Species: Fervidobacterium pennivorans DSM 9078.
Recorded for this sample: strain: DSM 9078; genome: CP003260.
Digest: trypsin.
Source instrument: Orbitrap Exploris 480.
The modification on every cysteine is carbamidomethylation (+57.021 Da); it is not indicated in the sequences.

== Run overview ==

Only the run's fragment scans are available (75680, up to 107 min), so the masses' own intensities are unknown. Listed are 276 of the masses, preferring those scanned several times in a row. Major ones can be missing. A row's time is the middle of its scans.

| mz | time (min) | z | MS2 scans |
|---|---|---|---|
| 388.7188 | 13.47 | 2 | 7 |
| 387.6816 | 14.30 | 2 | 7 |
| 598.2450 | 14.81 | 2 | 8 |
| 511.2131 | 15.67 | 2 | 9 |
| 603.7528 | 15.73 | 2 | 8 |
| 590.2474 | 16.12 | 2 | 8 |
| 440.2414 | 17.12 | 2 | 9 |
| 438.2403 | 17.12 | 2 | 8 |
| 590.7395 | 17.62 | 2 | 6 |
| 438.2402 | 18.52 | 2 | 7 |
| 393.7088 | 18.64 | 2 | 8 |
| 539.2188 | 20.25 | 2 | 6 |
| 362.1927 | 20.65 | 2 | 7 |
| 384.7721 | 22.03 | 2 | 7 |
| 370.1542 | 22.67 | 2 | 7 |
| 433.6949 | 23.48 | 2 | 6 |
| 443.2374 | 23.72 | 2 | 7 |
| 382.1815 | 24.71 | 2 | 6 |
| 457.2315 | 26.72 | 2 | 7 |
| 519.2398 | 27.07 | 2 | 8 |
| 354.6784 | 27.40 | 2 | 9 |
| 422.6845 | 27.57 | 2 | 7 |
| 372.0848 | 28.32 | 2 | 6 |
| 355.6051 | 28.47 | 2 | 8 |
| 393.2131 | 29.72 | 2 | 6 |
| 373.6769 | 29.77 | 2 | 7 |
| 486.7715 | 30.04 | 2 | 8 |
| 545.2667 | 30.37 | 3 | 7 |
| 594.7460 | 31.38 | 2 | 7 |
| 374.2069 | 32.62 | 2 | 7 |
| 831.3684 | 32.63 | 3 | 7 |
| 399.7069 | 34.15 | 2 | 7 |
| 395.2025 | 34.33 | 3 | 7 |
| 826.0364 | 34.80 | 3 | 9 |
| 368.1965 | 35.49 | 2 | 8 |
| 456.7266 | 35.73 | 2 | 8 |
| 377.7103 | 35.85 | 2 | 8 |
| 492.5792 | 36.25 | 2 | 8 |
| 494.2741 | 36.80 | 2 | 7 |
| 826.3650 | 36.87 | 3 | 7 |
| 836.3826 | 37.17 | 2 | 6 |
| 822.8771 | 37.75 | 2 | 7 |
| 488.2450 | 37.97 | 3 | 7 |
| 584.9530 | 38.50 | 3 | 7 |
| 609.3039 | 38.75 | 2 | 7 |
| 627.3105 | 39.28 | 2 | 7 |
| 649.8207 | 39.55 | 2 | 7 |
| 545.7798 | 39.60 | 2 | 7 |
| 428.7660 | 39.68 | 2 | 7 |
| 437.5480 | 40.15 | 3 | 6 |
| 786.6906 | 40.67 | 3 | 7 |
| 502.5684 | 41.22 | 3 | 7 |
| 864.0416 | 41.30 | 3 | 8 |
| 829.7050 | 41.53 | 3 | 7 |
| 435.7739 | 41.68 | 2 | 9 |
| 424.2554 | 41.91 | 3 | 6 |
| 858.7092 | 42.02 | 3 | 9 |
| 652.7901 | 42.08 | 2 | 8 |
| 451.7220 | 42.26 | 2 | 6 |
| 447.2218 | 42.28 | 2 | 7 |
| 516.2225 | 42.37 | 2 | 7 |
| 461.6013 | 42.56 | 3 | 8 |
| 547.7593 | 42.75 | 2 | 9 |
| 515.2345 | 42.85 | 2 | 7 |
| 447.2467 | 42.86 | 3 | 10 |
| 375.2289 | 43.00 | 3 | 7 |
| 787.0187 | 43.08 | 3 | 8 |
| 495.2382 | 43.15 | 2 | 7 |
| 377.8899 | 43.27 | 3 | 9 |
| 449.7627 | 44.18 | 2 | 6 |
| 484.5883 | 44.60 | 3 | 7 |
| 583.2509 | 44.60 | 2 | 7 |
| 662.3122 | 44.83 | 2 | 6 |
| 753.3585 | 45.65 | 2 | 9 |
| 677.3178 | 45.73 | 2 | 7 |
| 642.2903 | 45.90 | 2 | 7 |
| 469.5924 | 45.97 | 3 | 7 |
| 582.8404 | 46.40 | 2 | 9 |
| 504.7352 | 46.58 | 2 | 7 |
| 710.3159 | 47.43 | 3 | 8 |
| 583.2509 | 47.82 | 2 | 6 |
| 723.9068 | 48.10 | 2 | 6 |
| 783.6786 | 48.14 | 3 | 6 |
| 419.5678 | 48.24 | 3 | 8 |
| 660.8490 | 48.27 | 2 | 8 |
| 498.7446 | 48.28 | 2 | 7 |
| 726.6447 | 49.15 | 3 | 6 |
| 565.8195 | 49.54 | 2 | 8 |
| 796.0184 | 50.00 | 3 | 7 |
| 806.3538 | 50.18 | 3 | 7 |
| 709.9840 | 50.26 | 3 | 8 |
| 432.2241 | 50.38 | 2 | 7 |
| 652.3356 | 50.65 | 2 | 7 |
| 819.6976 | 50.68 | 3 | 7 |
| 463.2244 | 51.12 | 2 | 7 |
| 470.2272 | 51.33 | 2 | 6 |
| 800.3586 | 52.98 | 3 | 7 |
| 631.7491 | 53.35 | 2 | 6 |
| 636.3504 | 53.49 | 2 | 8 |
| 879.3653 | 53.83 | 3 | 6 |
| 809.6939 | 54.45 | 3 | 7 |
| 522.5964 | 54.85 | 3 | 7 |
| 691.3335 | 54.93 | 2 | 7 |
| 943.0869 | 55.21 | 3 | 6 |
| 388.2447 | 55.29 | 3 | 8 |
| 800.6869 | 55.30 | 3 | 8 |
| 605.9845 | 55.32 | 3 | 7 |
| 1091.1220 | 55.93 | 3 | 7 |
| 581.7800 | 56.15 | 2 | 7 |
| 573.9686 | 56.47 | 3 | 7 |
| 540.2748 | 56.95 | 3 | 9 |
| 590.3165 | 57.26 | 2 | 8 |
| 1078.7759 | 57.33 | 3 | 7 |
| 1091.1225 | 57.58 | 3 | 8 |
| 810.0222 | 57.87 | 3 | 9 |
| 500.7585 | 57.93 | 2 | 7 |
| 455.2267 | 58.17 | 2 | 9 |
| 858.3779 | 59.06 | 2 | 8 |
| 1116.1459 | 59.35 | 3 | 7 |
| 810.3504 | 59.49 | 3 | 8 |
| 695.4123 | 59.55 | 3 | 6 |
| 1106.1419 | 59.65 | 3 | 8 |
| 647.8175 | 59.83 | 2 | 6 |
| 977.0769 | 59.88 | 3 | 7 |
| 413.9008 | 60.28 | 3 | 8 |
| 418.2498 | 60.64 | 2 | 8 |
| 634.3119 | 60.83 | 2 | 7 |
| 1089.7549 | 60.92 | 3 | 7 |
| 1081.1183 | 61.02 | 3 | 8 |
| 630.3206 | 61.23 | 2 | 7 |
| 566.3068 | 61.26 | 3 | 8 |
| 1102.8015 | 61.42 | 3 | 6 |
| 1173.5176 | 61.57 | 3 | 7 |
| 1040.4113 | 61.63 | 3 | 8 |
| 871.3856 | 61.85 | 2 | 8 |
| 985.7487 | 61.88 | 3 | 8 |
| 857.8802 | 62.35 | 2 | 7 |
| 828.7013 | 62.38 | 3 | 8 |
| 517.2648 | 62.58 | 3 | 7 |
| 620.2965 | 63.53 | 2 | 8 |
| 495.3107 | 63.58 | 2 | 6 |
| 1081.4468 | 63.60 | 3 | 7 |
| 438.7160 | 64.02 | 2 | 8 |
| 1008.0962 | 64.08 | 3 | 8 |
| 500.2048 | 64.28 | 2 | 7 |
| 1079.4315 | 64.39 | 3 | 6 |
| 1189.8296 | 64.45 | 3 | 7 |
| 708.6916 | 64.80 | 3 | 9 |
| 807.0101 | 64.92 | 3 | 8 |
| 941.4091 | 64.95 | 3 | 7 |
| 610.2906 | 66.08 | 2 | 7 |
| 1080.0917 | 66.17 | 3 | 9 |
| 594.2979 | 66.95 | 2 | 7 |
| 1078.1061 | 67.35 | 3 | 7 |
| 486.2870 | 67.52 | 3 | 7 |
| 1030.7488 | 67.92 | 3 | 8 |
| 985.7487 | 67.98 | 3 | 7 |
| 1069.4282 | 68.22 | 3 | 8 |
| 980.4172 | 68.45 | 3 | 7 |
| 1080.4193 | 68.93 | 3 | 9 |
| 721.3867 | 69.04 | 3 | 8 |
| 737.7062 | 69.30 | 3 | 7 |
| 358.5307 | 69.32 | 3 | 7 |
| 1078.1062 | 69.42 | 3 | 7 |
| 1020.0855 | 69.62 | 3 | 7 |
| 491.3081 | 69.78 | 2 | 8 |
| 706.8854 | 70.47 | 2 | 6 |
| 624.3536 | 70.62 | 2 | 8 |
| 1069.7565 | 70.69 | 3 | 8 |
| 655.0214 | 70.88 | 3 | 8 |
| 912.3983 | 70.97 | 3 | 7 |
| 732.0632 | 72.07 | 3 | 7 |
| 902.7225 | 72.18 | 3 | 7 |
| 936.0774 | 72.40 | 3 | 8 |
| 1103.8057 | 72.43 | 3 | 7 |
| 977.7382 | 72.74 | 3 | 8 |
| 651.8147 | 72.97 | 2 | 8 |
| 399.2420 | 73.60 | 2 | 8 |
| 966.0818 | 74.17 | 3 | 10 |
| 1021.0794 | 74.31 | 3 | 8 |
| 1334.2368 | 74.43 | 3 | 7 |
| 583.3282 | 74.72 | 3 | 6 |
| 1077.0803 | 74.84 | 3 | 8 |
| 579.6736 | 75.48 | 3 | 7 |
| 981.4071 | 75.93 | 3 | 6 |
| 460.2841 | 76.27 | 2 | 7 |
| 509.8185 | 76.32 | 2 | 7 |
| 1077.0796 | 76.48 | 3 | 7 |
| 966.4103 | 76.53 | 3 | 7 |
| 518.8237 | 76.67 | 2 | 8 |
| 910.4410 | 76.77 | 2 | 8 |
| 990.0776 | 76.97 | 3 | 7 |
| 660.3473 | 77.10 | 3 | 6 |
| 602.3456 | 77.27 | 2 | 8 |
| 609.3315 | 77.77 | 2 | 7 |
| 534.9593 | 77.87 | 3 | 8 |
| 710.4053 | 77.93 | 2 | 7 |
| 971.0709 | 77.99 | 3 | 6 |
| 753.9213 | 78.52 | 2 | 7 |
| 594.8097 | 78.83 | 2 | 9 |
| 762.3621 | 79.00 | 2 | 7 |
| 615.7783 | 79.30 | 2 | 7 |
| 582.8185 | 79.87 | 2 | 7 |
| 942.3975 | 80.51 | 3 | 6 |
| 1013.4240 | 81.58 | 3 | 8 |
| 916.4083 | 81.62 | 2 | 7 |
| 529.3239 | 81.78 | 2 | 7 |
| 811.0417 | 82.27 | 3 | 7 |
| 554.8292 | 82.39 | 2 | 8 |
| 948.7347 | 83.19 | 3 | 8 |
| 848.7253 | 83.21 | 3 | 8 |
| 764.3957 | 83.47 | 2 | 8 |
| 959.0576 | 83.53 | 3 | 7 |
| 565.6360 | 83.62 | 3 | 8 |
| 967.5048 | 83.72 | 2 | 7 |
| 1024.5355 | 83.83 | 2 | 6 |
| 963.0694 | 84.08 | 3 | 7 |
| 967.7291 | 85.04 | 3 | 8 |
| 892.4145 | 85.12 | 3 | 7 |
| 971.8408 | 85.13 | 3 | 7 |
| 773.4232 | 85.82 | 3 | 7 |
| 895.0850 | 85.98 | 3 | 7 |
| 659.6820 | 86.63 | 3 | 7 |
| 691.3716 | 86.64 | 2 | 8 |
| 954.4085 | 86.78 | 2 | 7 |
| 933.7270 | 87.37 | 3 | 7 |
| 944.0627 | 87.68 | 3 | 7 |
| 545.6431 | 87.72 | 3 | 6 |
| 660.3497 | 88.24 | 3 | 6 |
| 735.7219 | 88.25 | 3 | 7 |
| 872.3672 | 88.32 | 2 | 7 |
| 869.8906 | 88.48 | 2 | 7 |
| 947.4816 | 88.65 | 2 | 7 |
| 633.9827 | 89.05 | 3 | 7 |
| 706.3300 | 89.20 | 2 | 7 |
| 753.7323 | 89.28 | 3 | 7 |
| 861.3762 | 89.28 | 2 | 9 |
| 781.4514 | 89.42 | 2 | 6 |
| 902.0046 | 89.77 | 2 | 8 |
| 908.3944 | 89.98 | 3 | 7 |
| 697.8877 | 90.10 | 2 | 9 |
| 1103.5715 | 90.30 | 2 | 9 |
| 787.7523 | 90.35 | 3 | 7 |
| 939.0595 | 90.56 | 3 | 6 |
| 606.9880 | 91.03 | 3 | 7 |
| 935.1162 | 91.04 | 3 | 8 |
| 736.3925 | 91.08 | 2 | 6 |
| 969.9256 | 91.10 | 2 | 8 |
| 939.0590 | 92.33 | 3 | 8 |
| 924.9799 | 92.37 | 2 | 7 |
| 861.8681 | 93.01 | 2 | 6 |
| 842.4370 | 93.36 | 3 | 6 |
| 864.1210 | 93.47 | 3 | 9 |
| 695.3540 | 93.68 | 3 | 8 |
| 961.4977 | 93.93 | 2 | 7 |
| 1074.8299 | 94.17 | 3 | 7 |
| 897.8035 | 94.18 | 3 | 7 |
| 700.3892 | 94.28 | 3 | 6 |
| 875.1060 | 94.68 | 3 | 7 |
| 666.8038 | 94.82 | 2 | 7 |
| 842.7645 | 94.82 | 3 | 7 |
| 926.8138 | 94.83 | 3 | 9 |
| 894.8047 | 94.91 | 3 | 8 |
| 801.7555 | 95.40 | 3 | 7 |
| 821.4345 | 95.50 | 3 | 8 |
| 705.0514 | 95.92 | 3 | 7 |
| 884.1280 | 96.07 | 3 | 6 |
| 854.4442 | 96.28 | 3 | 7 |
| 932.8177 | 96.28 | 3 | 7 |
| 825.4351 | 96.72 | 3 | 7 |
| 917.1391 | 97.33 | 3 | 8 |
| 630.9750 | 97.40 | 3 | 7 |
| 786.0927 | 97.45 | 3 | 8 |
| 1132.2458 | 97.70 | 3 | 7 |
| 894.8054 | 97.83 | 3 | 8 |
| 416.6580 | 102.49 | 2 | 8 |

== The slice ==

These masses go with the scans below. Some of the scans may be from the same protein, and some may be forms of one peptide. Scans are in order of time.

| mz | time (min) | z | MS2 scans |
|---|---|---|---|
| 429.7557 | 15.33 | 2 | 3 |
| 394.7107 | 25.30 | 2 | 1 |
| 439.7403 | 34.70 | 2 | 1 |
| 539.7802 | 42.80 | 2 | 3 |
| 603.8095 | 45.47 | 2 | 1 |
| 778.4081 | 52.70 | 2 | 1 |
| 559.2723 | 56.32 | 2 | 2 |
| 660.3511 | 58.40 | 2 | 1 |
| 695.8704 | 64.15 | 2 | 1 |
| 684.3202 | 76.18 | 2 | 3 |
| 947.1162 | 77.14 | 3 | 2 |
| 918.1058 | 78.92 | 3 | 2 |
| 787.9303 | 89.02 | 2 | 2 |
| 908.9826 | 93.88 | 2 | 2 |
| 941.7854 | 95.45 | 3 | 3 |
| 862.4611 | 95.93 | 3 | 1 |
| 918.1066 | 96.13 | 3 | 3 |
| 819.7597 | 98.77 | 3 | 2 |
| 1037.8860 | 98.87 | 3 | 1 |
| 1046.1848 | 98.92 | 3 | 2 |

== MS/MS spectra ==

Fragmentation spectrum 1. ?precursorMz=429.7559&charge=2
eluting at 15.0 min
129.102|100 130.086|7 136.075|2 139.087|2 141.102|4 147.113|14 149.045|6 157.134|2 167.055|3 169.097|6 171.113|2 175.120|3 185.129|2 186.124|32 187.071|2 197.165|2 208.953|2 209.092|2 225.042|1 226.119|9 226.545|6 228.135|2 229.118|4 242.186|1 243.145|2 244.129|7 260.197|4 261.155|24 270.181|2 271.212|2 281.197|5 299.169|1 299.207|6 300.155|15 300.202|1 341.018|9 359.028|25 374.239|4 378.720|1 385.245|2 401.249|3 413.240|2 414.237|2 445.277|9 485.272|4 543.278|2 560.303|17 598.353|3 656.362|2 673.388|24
Match: GKIDAINK
Estimated probability: 99%
From: S-layer protein (Ferpe_1923, H9UEM9)
Peak assignments: 147.11 y1, 261.16 y2, 374.24 y3, 445.28 y4, 560.30 y5, 673.39 y6, 401.25 y7^2+, 186.12 b2, 299.21 b3, 414.24 b4, 485.27 b5, 598.35 b6, 129.10 y1-18, 130.09 y1-17, 243.15 y2-18, 244.13 y2-17, 543.28 y5-17, 656.36 y6-17, 169.10 b2-17, 281.20 b3-18, 271.21 a3, 157.13 int AI-28, 185.13 int AI, 187.07 int DA, 228.14 int IN, 229.12 int ID, 242.19 int KI, 299.17 int AIN, 300.16 int IDA, 413.24 int IDAI

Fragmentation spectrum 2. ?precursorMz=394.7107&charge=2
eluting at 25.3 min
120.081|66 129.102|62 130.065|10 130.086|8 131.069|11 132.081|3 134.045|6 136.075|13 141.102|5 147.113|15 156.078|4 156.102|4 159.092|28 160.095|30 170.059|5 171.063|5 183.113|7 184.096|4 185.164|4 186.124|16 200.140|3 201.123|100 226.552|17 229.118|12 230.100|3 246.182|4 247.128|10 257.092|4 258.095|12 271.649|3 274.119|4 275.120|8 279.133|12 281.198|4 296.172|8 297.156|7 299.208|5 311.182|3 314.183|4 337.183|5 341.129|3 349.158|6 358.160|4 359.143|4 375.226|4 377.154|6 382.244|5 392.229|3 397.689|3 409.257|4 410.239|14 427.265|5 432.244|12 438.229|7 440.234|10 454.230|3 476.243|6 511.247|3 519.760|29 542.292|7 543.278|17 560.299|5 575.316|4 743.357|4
Match: DLQGKID
Estimated probability: 80%
Other contenders: none of these (confidence 20%)
From: S-layer protein (Ferpe_1923, H9UEM9), if the peptide is right
Peak assignments: 134.05 y1, 247.13 y2, 375.23 y3, 432.24 y4, 560.30 y5, 229.12 b2, 542.29 b5, 271.65 b5^2+, 543.28 y5-17, 201.12 a2, 299.21 int GKI, 314.18 int QGK, 427.27 int LQGK

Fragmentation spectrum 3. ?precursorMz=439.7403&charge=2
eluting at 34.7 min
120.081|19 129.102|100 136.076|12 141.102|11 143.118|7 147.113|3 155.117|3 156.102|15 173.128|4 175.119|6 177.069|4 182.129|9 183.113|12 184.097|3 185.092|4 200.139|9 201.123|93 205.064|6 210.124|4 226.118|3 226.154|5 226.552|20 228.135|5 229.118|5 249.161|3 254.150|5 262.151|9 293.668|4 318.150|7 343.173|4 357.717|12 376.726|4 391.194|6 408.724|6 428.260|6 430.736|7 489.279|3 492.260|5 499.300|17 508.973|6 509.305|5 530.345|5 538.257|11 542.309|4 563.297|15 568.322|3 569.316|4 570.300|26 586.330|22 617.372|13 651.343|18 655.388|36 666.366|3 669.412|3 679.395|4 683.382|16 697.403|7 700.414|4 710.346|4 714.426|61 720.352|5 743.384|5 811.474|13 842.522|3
Match: QVIFESR
Estimated probability: 70%
Other contenders: none of these (confidence 30%)
From: S-layer protein (Ferpe_1923, H9UEM9), if the peptide is right
Peak assignments: 175.12 y1, 262.15 y2, 391.19 y3, 538.26 y4, 651.34 y5, 228.14 b2, 210.12 b2-18, 200.14 a2, 430.74 parent-18^2+, 120.08 Imm-F

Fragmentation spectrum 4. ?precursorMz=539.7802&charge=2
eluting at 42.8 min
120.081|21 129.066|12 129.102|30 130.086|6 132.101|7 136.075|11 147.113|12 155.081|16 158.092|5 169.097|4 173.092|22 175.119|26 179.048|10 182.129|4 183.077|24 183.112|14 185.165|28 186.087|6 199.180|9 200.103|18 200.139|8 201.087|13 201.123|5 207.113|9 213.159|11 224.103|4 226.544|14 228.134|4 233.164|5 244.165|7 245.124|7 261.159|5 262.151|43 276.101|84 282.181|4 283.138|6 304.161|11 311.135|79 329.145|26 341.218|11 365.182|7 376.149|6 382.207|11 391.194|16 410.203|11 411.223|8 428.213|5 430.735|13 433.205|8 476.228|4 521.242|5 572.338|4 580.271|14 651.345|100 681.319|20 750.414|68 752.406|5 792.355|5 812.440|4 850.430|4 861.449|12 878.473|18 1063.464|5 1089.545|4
Match: EAQVIFESR
Estimated probability: 99%
From: S-layer protein (Ferpe_1923, H9UEM9)
Peak assignments: 175.12 y1, 262.15 y2, 391.19 y3, 651.35 y5, 750.41 y6, 878.47 y7, 201.09 b2, 329.15 b3, 428.21 b4, 158.09 y1-17, 245.12 y2-17, 861.45 y7-17, 430.74 y7-18^2+, 183.08 b2-18, 311.14 b3-18, 410.20 b4-18, 173.09 a2, 185.17 int VI-28, 200.10 int AQ, 200.14 int QV-28, 213.16 int VI, 228.13 int QV, 233.16 int IF-28, 261.16 int IF, 341.22 int QVI, 120.08 Imm-F

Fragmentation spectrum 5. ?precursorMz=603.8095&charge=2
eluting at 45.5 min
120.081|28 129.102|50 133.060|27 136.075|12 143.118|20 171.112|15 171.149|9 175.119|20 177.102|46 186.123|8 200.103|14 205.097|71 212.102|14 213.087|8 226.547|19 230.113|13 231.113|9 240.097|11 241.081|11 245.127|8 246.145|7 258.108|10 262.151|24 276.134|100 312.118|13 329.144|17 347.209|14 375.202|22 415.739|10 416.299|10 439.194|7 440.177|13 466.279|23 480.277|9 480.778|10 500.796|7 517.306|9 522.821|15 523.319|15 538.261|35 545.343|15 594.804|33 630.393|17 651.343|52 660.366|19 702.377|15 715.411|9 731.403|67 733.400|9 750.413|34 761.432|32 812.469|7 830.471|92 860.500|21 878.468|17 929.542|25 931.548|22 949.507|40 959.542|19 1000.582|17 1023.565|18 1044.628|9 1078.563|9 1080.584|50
Against scan 4, the neutral mass is about 128.06 Da heavier. Shared peaks include that scan's y1, y2, y5, y6 and y7. Moved by the same mass: scan 4's b2 to 329.14 (b3 here).
Match: QEAQVIFESR
Estimated probability: 99%
From: S-layer protein (Ferpe_1923, H9UEM9)
Peak assignments: 175.12 y1, 262.15 y2, 538.26 y4, 651.34 y5, 750.41 y6, 878.47 y7, 949.51 y8, 258.11 b2, 329.14 b3, 245.13 y2-17, 240.10 b2-18, 241.08 b2-17, 312.12 b3-17, 439.19 b4-18, 440.18 b4-17, 230.11 a2, 594.80 parent-18^2+, 120.08 Imm-F

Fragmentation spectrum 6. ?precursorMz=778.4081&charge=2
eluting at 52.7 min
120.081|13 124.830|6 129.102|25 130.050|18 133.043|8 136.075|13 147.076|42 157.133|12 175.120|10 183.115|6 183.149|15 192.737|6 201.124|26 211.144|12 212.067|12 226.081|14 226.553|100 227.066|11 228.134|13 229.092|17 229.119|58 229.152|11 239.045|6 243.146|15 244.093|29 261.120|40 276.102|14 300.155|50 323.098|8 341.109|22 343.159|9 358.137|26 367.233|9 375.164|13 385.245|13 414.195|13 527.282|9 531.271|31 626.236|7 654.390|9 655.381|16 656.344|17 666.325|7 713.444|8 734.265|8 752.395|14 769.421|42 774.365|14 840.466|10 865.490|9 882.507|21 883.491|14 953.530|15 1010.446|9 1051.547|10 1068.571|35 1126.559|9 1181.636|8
Match: IDAINKNIADINNQ
Estimated probability: 99%
From: S-layer protein (Ferpe_1923, H9UEM9)
Peak assignments: 147.08 y1, 261.12 y2, 375.16 y3, 229.12 b2, 300.16 b3, 527.28 b5, 655.38 b6, 769.42 b7, 882.51 b8, 1068.57 b10, 130.05 y1-17, 244.09 y2-17, 358.14 y3-17, 1126.56 y10-17, 752.40 b7-17, 1051.55 b10-17, 201.12 a2, 228.13 int IN, 229.09 int NN, 243.15 int NK, 343.16 int DIN

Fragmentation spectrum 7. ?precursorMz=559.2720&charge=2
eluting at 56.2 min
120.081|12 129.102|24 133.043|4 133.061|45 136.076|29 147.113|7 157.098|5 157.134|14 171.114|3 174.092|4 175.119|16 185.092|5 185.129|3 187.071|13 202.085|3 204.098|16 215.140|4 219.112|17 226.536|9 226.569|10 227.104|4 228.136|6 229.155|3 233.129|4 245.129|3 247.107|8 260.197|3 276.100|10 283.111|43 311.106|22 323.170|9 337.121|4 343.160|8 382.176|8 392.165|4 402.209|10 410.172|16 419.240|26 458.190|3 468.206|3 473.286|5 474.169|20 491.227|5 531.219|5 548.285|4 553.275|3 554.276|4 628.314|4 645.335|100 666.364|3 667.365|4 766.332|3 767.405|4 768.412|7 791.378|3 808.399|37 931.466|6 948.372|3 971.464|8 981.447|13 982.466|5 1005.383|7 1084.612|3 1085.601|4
Match: LNDLDETIAN
Estimated probability: 40%
Other contenders: none of these (confidence 60%)
From: S-layer protein (Ferpe_1923, H9UEM9), if the peptide is right
Peak assignments: 133.06 y1, 204.10 y2, 228.14 b2, 343.16 b3, 187.07 y2-17

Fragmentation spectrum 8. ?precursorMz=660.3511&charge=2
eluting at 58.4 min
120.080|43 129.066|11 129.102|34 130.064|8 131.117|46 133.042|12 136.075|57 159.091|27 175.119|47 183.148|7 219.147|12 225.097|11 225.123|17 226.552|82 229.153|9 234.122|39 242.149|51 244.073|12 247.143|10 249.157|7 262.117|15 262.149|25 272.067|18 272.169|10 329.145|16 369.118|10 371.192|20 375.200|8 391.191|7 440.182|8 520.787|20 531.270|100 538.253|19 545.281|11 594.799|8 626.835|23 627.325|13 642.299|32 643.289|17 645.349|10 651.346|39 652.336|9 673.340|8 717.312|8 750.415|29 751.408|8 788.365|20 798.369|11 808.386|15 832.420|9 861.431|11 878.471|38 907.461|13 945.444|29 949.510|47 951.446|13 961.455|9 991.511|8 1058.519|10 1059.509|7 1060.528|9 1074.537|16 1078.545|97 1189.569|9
Relative to scan 5, this peptide measures about 113.08 Da heavier. The peaks in common include that scan's y1, y2, y4, y5, y6, y7 and y8. Moved by the same mass: scan 5's b2 to 371.19 (b3 here).
Match: LQEAQVIFESR
Estimated probability: 99%
From: S-layer protein (Ferpe_1923, H9UEM9)
Peak assignments: 175.12 y1, 262.15 y2, 391.19 y3, 538.25 y4, 651.35 y5, 750.42 y6, 878.47 y7, 949.51 y8, 1078.55 y9, 242.15 b2, 371.19 b3, 1060.53 y9-18, 531.27 y9-17^2+, 1189.57 y10-17, 594.80 y10-18^2+, 225.12 b2-17, 652.34 b6-17, 329.15 int QEA, 120.08 Imm-F

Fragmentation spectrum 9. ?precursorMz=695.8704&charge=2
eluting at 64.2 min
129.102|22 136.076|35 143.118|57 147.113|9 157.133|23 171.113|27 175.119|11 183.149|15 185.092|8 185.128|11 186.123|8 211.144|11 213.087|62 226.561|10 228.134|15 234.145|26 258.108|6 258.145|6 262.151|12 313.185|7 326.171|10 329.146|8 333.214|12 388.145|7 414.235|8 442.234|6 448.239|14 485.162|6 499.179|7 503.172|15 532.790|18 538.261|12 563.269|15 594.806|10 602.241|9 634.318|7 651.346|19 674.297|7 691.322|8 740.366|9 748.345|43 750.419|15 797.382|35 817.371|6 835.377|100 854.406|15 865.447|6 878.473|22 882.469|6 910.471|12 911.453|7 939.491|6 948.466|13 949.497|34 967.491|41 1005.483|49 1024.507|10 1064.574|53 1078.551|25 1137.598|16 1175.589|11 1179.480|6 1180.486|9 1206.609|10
Compared with scan 8, the neutral mass is about 71.04 Da heavier. Shared peaks include that scan's y1, y2, y4, y5, y6, y7 and y9. Shifted by that mass: scan 8's b2 to 313.19 (b3 here), b3 to 442.23 (b4 here).
Match: ALQEAQVIFESR
Estimated probability: 99%
From: S-layer protein (Ferpe_1923, H9UEM9)
Peak assignments: 175.12 y1, 262.15 y2, 538.26 y4, 651.35 y5, 750.42 y6, 878.47 y7, 1078.55 y9, 1206.61 y10, 185.13 b2, 313.19 b3, 442.23 b4, 634.32 y5-17, 594.81 y10-18^2+, 157.13 a2, 414.24 a4

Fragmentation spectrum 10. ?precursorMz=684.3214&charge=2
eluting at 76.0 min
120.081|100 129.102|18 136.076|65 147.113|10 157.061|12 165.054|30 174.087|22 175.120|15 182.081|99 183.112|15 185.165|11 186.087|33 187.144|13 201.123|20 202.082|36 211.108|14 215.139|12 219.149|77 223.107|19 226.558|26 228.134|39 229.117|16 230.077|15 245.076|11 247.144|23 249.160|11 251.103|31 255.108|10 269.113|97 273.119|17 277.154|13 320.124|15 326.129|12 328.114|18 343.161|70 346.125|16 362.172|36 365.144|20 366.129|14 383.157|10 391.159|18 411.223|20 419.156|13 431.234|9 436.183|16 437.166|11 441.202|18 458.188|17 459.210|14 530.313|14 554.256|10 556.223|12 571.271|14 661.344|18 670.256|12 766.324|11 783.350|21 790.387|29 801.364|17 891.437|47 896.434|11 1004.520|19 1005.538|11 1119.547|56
Match: LNDLDETIANSY
Estimated probability: 99%
From: S-layer protein (Ferpe_1923, H9UEM9)
Peak assignments: 182.08 y1, 269.11 y2, 383.16 y3, 228.13 b2, 343.16 b3, 571.27 b5, 801.36 b7, 251.10 y2-18, 365.14 y3-18, 366.13 y3-17, 436.18 y4-18, 437.17 y4-17, 211.11 b2-17, 783.35 b7-18, 896.43 b8-18, 255.11 int ANS-18, 273.12 int ANS, 328.11 int DET-18, 346.13 int DET, 458.19 int NDLD, 459.21 int LDET, 136.08 Imm-Y

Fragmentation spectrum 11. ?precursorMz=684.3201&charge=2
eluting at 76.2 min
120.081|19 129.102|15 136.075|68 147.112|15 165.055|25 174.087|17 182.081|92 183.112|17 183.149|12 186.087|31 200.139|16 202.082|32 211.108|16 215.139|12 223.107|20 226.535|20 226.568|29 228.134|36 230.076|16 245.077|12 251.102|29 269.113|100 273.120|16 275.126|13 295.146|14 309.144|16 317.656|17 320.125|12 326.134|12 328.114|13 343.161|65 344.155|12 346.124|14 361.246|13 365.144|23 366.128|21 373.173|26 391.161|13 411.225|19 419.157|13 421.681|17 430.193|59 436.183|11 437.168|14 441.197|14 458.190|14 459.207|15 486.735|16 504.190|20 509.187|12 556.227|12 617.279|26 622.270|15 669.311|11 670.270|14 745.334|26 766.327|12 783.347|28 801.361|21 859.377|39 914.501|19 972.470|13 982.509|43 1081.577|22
The same precursor as scan 10 and at about the same time. Recurring here: scan 10's b2, b3, b7, y1 and y2.
Match: LNDLDETIANSY
Estimated probability: 90%
From: S-layer protein (Ferpe_1923, H9UEM9)
Peak assignments: 182.08 y1, 269.11 y2, 228.13 b2, 343.16 b3, 801.36 b7, 251.10 y2-18, 365.14 y3-18, 366.13 y3-17, 436.18 y4-18, 437.17 y4-17, 211.11 b2-17, 326.13 b3-17, 783.35 b7-18, 200.14 a2, 273.12 int ANS, 328.11 int DET-18, 346.12 int DET, 458.19 int NDLD, 459.21 int LDET, 136.08 Imm-Y

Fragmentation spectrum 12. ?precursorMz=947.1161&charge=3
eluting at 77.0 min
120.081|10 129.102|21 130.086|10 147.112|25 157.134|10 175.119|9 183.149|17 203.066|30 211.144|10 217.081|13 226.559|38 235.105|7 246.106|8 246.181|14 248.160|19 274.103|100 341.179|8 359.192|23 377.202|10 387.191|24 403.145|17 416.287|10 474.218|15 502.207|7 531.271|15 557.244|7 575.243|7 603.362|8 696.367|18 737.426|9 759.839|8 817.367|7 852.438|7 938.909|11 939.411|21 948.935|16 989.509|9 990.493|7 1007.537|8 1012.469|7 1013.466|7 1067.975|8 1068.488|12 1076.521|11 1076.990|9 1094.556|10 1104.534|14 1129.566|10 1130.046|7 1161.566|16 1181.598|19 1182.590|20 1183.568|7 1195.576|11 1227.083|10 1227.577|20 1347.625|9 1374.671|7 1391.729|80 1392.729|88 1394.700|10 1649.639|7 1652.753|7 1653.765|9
Match: SDAIMGIQEELNTSNNEM(+15.99)KDLLETK
Estimated probability: 99%
From: S-layer protein (Ferpe_1923, H9UEM9)
Peak assignments: 147.11 y1, 248.16 y2, 377.20 y3, 603.36 y5, 1652.75 y14, 1012.47 y17^2+, 1076.52 y18^2+, 1161.57 y20^2+, 1227.08 y21^2+, 203.07 b2, 274.10 b3, 387.19 b4, 575.24 b6, 129.10 y1-18, 130.09 y1-17, 359.19 y3-18, 1067.98 y18-17^2+, 1129.57 y20-64^2+, 557.24 b6-18, 246.11 a3, 1227.58 y21^2+ 13C, 1653.77 y14 13C

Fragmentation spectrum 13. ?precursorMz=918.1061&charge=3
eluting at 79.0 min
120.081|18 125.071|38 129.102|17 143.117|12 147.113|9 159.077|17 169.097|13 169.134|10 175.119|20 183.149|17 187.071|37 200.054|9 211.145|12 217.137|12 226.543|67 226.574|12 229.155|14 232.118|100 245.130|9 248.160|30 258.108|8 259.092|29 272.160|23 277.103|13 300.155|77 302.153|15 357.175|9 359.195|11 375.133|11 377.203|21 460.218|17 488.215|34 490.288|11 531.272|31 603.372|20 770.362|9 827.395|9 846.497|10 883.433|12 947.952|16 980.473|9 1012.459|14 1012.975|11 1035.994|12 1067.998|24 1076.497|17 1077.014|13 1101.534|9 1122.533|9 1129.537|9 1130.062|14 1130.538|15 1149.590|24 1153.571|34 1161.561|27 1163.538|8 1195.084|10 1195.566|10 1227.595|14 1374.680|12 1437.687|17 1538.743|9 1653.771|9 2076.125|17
Against scan 12, the neutral mass is about 87.03 Da lighter. Recurring here: scan 12's y1, y2, y3, y5, y18^2+ and y20^2+. Moved by the same mass: scan 12's b3 to 187.07 (b2 here), b4 to 300.16 (b3 here), b6 to 488.22 (b5 here).
Match: DAIMGIQEELNTSNNEM(+15.99)KDLLETK
Estimated probability: 99%
From: S-layer protein (Ferpe_1923, H9UEM9)
Peak assignments: 147.11 y1, 248.16 y2, 377.20 y3, 490.29 y4, 603.37 y5, 846.50 y7, 1437.69 y12, 1538.74 y13, 883.43 y15^2+, 947.95 y16^2+, 1076.50 y18^2+, 1161.56 y20^2+, 187.07 b2, 300.16 b3, 488.22 b5, 129.10 y1-18, 359.20 y3-18, 1068.00 y18-17^2+, 159.08 a2, 272.16 a3, 302.15 int IMG, 357.18 int ELN

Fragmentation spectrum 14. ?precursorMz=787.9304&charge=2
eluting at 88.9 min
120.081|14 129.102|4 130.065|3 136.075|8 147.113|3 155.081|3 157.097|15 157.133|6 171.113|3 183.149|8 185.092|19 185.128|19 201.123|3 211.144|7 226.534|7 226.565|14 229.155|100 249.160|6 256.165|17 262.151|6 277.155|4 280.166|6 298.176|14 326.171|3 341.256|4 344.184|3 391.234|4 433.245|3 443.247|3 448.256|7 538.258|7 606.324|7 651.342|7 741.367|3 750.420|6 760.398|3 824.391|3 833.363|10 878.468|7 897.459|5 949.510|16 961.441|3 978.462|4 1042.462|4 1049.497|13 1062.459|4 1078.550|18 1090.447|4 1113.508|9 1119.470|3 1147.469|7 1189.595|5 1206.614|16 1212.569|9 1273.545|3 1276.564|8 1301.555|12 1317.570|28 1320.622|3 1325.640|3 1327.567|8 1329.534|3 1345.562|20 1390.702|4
Relative to scan 9, the neutral mass is about 184.12 Da heavier. Shared peaks include scan 9's y2, y4, y5, y6, y7, y9 and y10.
Match: LAALQEAQVIFESR
Estimated probability: 99%
From: S-layer protein (Ferpe_1923, H9UEM9)
Peak assignments: 262.15 y2, 538.26 y4, 651.34 y5, 750.42 y6, 878.47 y7, 949.51 y8, 1078.55 y9, 1206.61 y10, 185.13 b2, 256.17 b3, 1189.60 y10-17, 157.13 a2, 120.08 Imm-F

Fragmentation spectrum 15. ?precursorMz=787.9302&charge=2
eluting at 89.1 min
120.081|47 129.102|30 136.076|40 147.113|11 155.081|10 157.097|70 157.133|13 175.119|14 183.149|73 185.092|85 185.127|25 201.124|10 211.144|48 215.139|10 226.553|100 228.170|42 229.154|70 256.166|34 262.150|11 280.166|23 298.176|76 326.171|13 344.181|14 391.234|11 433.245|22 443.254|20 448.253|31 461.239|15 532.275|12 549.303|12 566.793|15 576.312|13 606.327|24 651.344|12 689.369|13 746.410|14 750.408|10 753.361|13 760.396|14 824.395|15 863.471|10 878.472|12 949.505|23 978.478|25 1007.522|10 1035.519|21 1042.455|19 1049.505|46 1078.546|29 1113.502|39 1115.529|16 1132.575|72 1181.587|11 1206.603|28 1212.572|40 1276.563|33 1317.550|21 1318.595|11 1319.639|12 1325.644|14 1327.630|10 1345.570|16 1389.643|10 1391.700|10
Same precursor as scan 14 and at about the same time. Shared peaks include that scan's b3, y2, y5, y6, y7, y8, y9 and y10.
Match: LAALQEAQVIFESR
Estimated probability: 99%
From: S-layer protein (Ferpe_1923, H9UEM9)
Peak assignments: 175.12 y1, 262.15 y2, 651.34 y5, 750.41 y6, 878.47 y7, 949.51 y8, 1078.55 y9, 1206.60 y10, 185.13 b2, 256.17 b3, 157.13 a2, 228.17 a3, 120.08 Imm-F

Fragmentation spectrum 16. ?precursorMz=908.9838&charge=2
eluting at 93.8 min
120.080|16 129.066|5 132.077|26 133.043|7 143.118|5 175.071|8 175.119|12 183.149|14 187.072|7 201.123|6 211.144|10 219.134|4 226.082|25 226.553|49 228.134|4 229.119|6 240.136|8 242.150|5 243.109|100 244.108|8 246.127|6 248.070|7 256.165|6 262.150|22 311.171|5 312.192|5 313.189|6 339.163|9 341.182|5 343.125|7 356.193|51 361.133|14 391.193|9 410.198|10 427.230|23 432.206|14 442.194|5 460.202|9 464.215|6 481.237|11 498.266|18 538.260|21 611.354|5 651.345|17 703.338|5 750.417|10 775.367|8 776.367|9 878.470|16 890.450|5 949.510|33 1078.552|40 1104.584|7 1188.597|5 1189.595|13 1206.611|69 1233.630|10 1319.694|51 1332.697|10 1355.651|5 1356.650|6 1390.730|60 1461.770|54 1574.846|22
Against scan 14, this peptide measures about 242.11 Da heavier. Recurring here: scan 14's y2, y4, y5, y6, y7, y8, y9 and y10. Moved by the same mass: that scan's b2 to 427.23 (b4 here), b3 to 498.27 (b5 here).
Match: NQLAALQEAQVIFESR
Estimated probability: 99%
From: S-layer protein (Ferpe_1923, H9UEM9)
Peak assignments: 175.12 y1, 262.15 y2, 391.19 y3, 538.26 y4, 651.35 y5, 750.42 y6, 878.47 y7, 949.51 y8, 1078.55 y9, 1206.61 y10, 1319.69 y11, 1390.73 y12, 1461.77 y13, 1574.85 y14, 243.11 b2, 356.19 b3, 427.23 b4, 498.27 b5, 611.35 b6, 1188.60 y10-18, 1189.60 y10-17, 226.08 b2-17, 339.16 b3-17, 410.20 b4-17, 481.24 b5-17, 228.13 int QV, 242.15 int QL, 256.17 int LAA, 313.19 int QLA, 120.08 Imm-F

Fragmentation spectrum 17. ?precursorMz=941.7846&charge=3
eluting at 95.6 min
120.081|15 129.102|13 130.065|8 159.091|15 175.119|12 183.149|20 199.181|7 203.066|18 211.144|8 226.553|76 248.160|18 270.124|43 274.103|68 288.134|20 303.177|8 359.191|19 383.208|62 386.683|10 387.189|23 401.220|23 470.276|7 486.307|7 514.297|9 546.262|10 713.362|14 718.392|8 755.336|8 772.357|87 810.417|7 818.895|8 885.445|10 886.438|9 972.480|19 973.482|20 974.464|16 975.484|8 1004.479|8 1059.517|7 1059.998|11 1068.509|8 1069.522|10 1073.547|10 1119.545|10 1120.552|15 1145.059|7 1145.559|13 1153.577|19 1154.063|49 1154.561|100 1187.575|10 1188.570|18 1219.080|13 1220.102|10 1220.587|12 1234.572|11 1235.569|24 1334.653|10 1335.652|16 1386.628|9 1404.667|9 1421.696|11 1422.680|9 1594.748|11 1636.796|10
Compared with scan 12, the neutral mass is about 15.99 Da lighter. The peaks in common include that scan's b2, b3, b4 and y2. Shifted by that mass, divided by the ion's charge: scan 12's y17^2+ to 1004.48, y18^2+ to 1068.51, y20^2+ to 1153.58, y21^2+ to 1219.08.
Match: SDAIMGIQEELNTSNNEMKDLLETK
Estimated probability: 90%
From: S-layer protein (Ferpe_1923, H9UEM9)
Peak assignments: 248.16 y2, 718.39 y6, 1334.65 y11, 1421.70 y12, 1636.80 y14, 818.90 y14^2+, 1004.48 y17^2+, 1068.51 y18^2+, 1153.58 y20^2+, 1219.08 y21^2+, 203.07 b2, 274.10 b3, 387.19 b4, 1187.58 b11, 129.10 y1-18, 359.19 y3-18, 1404.67 y12-17, 1059.52 y18-18^2+, 1060.00 y18-17^2+, 1145.06 y20-17^2+, 1145.56 y20-17^2+ 13C, 1335.65 y11 13C

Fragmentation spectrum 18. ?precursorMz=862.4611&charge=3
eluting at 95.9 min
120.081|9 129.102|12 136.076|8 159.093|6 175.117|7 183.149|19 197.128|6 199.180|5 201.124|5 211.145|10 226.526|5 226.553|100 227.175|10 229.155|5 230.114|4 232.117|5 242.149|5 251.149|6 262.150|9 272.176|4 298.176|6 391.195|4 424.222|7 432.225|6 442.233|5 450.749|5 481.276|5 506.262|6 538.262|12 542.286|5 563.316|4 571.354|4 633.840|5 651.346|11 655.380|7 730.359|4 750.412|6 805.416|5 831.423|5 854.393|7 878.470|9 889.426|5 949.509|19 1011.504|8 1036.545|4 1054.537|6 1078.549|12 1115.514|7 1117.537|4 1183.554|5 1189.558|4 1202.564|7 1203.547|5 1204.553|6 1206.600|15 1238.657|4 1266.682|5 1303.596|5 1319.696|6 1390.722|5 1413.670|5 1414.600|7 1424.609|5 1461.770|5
Compared with scan 16, this peptide measures about 768.41 Da heavier. Recurring here: scan 16's y6, y7, y8, y9, y10, y11, y12 and y13. Moved by the same mass: scan 16's b2 to 1011.50 (b9 here), b5 to 1266.68 (b12 here).
Match: KNIADINNQLAALQEAQVIFESR
Estimated probability: 99%
From: S-layer protein (Ferpe_1923, H9UEM9)
Peak assignments: 175.12 y1, 262.15 y2, 391.20 y3, 538.26 y4, 651.35 y5, 750.41 y6, 878.47 y7, 949.51 y8, 1078.55 y9, 1206.60 y10, 1319.70 y11, 1390.72 y12, 1461.77 y13, 542.29 b5, 655.38 b6, 442.23 b8^2+, 1011.50 b9, 506.26 b9^2+, 1266.68 b12, 633.84 b12^2+, 120.08 Imm-F

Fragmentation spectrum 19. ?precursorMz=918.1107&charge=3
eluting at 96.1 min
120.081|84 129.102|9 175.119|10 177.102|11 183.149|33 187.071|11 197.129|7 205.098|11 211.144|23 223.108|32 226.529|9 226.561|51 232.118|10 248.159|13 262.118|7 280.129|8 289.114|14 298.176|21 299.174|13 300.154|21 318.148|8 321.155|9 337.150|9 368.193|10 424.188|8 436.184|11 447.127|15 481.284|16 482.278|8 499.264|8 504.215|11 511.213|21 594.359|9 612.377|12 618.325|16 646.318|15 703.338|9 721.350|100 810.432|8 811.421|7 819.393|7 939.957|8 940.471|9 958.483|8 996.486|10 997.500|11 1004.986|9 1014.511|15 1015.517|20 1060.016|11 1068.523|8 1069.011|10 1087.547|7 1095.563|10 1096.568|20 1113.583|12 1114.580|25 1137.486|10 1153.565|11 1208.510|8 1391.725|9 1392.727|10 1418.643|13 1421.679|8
Same precursor as scan 13, but 17 min later. A modification may sit on another residue here, which would move the fragments between the two sites. Shared peaks include that scan's b2, b3 and y2.
Match: DAIM(+15.99)GIQEELNTSNNEMKDLLETK
Estimated probability: 80%
Other contenders: none of these (confidence 20%)
From: S-layer protein (Ferpe_1923, H9UEM9), if the peptide is right
Peak assignments: 248.16 y2, 1421.68 y12, 939.96 y16^2+, 1153.57 y20^2+, 187.07 b2, 300.15 b3, 504.22 b5, 1418.64 b13, 129.10 y1-18

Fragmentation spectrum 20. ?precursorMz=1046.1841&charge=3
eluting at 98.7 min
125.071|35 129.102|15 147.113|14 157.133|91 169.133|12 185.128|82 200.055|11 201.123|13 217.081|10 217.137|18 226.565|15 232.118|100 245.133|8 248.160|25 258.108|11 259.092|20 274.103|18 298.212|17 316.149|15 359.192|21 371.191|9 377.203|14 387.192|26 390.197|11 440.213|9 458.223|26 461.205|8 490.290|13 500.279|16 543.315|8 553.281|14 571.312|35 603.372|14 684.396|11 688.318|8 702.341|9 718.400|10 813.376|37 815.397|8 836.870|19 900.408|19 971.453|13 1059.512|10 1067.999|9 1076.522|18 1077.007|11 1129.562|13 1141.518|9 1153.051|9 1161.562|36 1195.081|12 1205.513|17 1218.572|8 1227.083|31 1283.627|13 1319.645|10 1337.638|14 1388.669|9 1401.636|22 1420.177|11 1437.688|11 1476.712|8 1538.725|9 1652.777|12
Relative to scan 12, the neutral mass is about 297.20 Da heavier. The peaks in common include that scan's y1, y2, y3, y5, y14, y18^2+, y20^2+ and y21^2+. Shifted by that mass: that scan's b2 to 500.28 (b5 here), b3 to 571.31 (b6 here), b4 to 684.40 (b7 here).
Match: AILSDAIMGIQEELNTSNNEM(+15.99)KDLLETK
Estimated probability: 99%
From: S-layer protein (Ferpe_1923, H9UEM9)
Peak assignments: 147.11 y1, 248.16 y2, 377.20 y3, 490.29 y4, 603.37 y5, 718.40 y6, 1437.69 y12, 1538.73 y13, 1652.78 y14, 1076.52 y18^2+, 1161.56 y20^2+, 1227.08 y21^2+, 1283.63 y22^2+, 1420.18 y25^2+, 1476.71 y26^2+, 185.13 b2, 298.21 b3, 500.28 b5, 571.31 b6, 684.40 b7, 129.10 y1-18, 359.19 y3-18, 553.28 y9-17^2+, 1068.00 y18-17^2+, 1129.56 y20-64^2+, 1153.05 y20-17^2+, 1195.08 y21-64^2+, 1218.57 y21-17^2+, 157.13 a2, 543.32 a6, 201.12 int LS, 217.14 int IM-28, 245.13 int IM, 258.11 int QE, 259.09 int EE, 274.10 int SDA, 316.15 int LSD, 371.19 int IQE, 458.22 int ELNT

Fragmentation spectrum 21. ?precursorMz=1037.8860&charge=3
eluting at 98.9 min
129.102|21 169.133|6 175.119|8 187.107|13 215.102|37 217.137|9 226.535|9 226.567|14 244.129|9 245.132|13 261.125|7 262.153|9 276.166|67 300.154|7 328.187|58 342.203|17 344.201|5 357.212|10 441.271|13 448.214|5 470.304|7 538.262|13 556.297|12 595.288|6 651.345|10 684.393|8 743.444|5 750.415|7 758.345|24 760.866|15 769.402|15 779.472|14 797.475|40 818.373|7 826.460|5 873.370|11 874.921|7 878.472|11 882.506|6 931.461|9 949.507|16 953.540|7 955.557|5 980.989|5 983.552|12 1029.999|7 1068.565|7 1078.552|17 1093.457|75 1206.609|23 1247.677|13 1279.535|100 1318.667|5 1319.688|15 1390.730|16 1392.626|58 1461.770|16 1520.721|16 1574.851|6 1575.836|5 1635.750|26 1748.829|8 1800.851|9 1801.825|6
Relative to scan 18, the neutral mass is about 526.27 Da heavier. Shared peaks include scan 18's y6, y7, y8, y9, y10, y11, y12 and y13. Moved by the same mass, divided by the ion's charge: that scan's b5 to 1068.57 (b10 here), b9^2+ to 769.40 (b14^2+ here).
Match: IDAINKNIADINNQLAALQEAQVIFESR
Estimated probability: 99%
From: S-layer protein (Ferpe_1923, H9UEM9)
Peak assignments: 175.12 y1, 262.15 y2, 538.26 y4, 651.35 y5, 750.42 y6, 878.47 y7, 949.51 y8, 1078.55 y9, 1206.61 y10, 1319.69 y11, 1390.73 y12, 1461.77 y13, 1574.85 y14, 300.15 b3, 882.51 b8, 953.54 b9, 1068.57 b10, 769.40 b14^2+

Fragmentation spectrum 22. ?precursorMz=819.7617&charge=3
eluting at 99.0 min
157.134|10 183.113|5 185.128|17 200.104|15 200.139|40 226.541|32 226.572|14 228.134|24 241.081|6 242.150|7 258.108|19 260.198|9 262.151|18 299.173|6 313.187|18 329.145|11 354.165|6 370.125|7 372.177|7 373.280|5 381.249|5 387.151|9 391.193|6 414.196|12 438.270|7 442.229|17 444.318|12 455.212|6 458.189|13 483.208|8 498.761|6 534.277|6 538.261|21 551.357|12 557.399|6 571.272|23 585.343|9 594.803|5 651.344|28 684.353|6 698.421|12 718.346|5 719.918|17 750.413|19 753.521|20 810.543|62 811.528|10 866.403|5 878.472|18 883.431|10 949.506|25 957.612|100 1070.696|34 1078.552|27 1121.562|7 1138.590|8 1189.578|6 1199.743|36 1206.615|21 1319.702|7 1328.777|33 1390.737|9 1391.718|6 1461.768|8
Compared with scan 18, this peptide measures about 128.10 Da lighter. Shared peaks include that scan's y6, y7, y8, y9, y10, y11, y12 and y13. Moved by the same mass: that scan's b5 to 414.20 (b4 here), b12 to 1138.59 (b11 here).
Match: NIADINNQLAALQEAQVIFESR
Estimated probability: 99%
From: S-layer protein (Ferpe_1923, H9UEM9)
Peak assignments: 262.15 y2, 391.19 y3, 538.26 y4, 651.34 y5, 750.41 y6, 878.47 y7, 949.51 y8, 1078.55 y9, 1206.62 y10, 1319.70 y11, 1390.74 y12, 1461.77 y13, 228.13 b2, 299.17 b3, 414.20 b4, 883.43 b8, 1138.59 b11, 1189.58 y10-17, 594.80 y10-18^2+, 866.40 b8-17, 1121.56 b11-17, 200.14 a2, 313.19 int QLA, 329.15 int QEA, 442.23 int ALQE

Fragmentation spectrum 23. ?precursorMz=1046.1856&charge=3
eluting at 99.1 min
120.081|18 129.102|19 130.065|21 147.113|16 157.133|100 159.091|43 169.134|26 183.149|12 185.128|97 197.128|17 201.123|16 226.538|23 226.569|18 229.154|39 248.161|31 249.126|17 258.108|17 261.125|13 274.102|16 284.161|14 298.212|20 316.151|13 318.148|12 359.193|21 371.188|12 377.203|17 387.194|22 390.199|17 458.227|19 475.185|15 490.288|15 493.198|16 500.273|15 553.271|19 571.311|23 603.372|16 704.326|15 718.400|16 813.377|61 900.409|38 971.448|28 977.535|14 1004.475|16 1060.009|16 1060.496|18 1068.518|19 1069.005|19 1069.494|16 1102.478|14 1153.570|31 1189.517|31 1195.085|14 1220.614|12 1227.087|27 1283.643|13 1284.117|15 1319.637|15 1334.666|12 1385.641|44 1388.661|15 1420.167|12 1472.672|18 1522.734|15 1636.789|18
The same precursor as scan 20 and at about the same time. A modification may sit on another residue here, which would move the fragments between the two sites. The peaks in common include that scan's y1, y2, y3, y4, y5, y6, y21^2+ and y25^2+.
Match: AILSDAIM(+15.99)GIQEELNTSNNEMKDLLETK
Estimated probability: 99%
From: S-layer protein (Ferpe_1923, H9UEM9)
Peak assignments: 147.11 y1, 248.16 y2, 377.20 y3, 490.29 y4, 603.37 y5, 718.40 y6, 977.54 y8, 1220.61 y10, 1334.67 y11, 1522.73 y13, 1636.79 y14, 1004.48 y17^2+, 1068.52 y18^2+, 1153.57 y20^2+, 1227.09 y21^2+, 1420.17 y25^2+, 185.13 b2, 298.21 b3, 500.27 b5, 571.31 b6, 129.10 y1-18, 359.19 y3-18, 1060.01 y18-17^2+, 1195.09 y21-64^2+, 157.13 a2, 201.12 int LS, 258.11 int QE, 261.13 int IM(+15.99), 274.10 int SDA, 316.15 int LSD, 318.15 int IM(+15.99)G, 458.23 int ELNT

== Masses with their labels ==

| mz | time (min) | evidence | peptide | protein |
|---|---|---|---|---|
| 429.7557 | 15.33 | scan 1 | GKIDAINK | S-layer protein (H9UEM9) |
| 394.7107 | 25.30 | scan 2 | DLQGKID (uncertain) | S-layer protein (H9UEM9), if the peptide is right |
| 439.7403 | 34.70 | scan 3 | QVIFESR (uncertain) | S-layer protein (H9UEM9), if the peptide is right |
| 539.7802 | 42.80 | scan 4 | EAQVIFESR | S-layer protein (H9UEM9) |
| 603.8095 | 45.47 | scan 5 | QEAQVIFESR | S-layer protein (H9UEM9) |
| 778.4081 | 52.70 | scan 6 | IDAINKNIADINNQ | S-layer protein (H9UEM9) |
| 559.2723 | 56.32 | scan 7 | LNDLDETIAN (only a guess) | S-layer protein (H9UEM9), if the peptide is right |
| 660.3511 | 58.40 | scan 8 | LQEAQVIFESR | S-layer protein (H9UEM9) |
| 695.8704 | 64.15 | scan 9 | ALQEAQVIFESR | S-layer protein (H9UEM9) |
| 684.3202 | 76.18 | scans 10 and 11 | LNDLDETIANSY | S-layer protein (H9UEM9) |
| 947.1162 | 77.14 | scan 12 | SDAIMGIQEELNTSNNEM(+15.99)KDLLETK | S-layer protein (H9UEM9) |
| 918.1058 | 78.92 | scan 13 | DAIMGIQEELNTSNNEM(+15.99)KDLLETK | S-layer protein (H9UEM9) |
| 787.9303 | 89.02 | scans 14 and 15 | LAALQEAQVIFESR | S-layer protein (H9UEM9) |
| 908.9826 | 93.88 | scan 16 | NQLAALQEAQVIFESR | S-layer protein (H9UEM9) |
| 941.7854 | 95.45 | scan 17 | SDAIMGIQEELNTSNNEMKDLLETK | S-layer protein (H9UEM9) |
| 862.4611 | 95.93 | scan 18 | KNIADINNQLAALQEAQVIFESR | S-layer protein (H9UEM9) |
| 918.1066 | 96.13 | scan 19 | DAIM(+15.99)GIQEELNTSNNEMKDLLETK (uncertain) | S-layer protein (H9UEM9), if the peptide is right |
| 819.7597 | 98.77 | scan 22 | NIADINNQLAALQEAQVIFESR | S-layer protein (H9UEM9) |
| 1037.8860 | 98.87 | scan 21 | IDAINKNIADINNQLAALQEAQVIFESR | S-layer protein (H9UEM9) |
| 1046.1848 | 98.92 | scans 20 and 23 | AILSDAIM(+15.99)GIQEELNTSNNEMKDLLETK | S-layer protein (H9UEM9) |

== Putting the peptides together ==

- Scans 1, 4, 5, 6, 8, 9, 10, 11, 12, 13, 14, 15, 16, 17, 18, 20, 21, 22 and 23: 15 peptides of S-layer protein (Ferpe_1923, H9UEM9). These scans cover residues 182-251 of its 429 residues. Scans 2, 3, 7 and 19 may belong here too.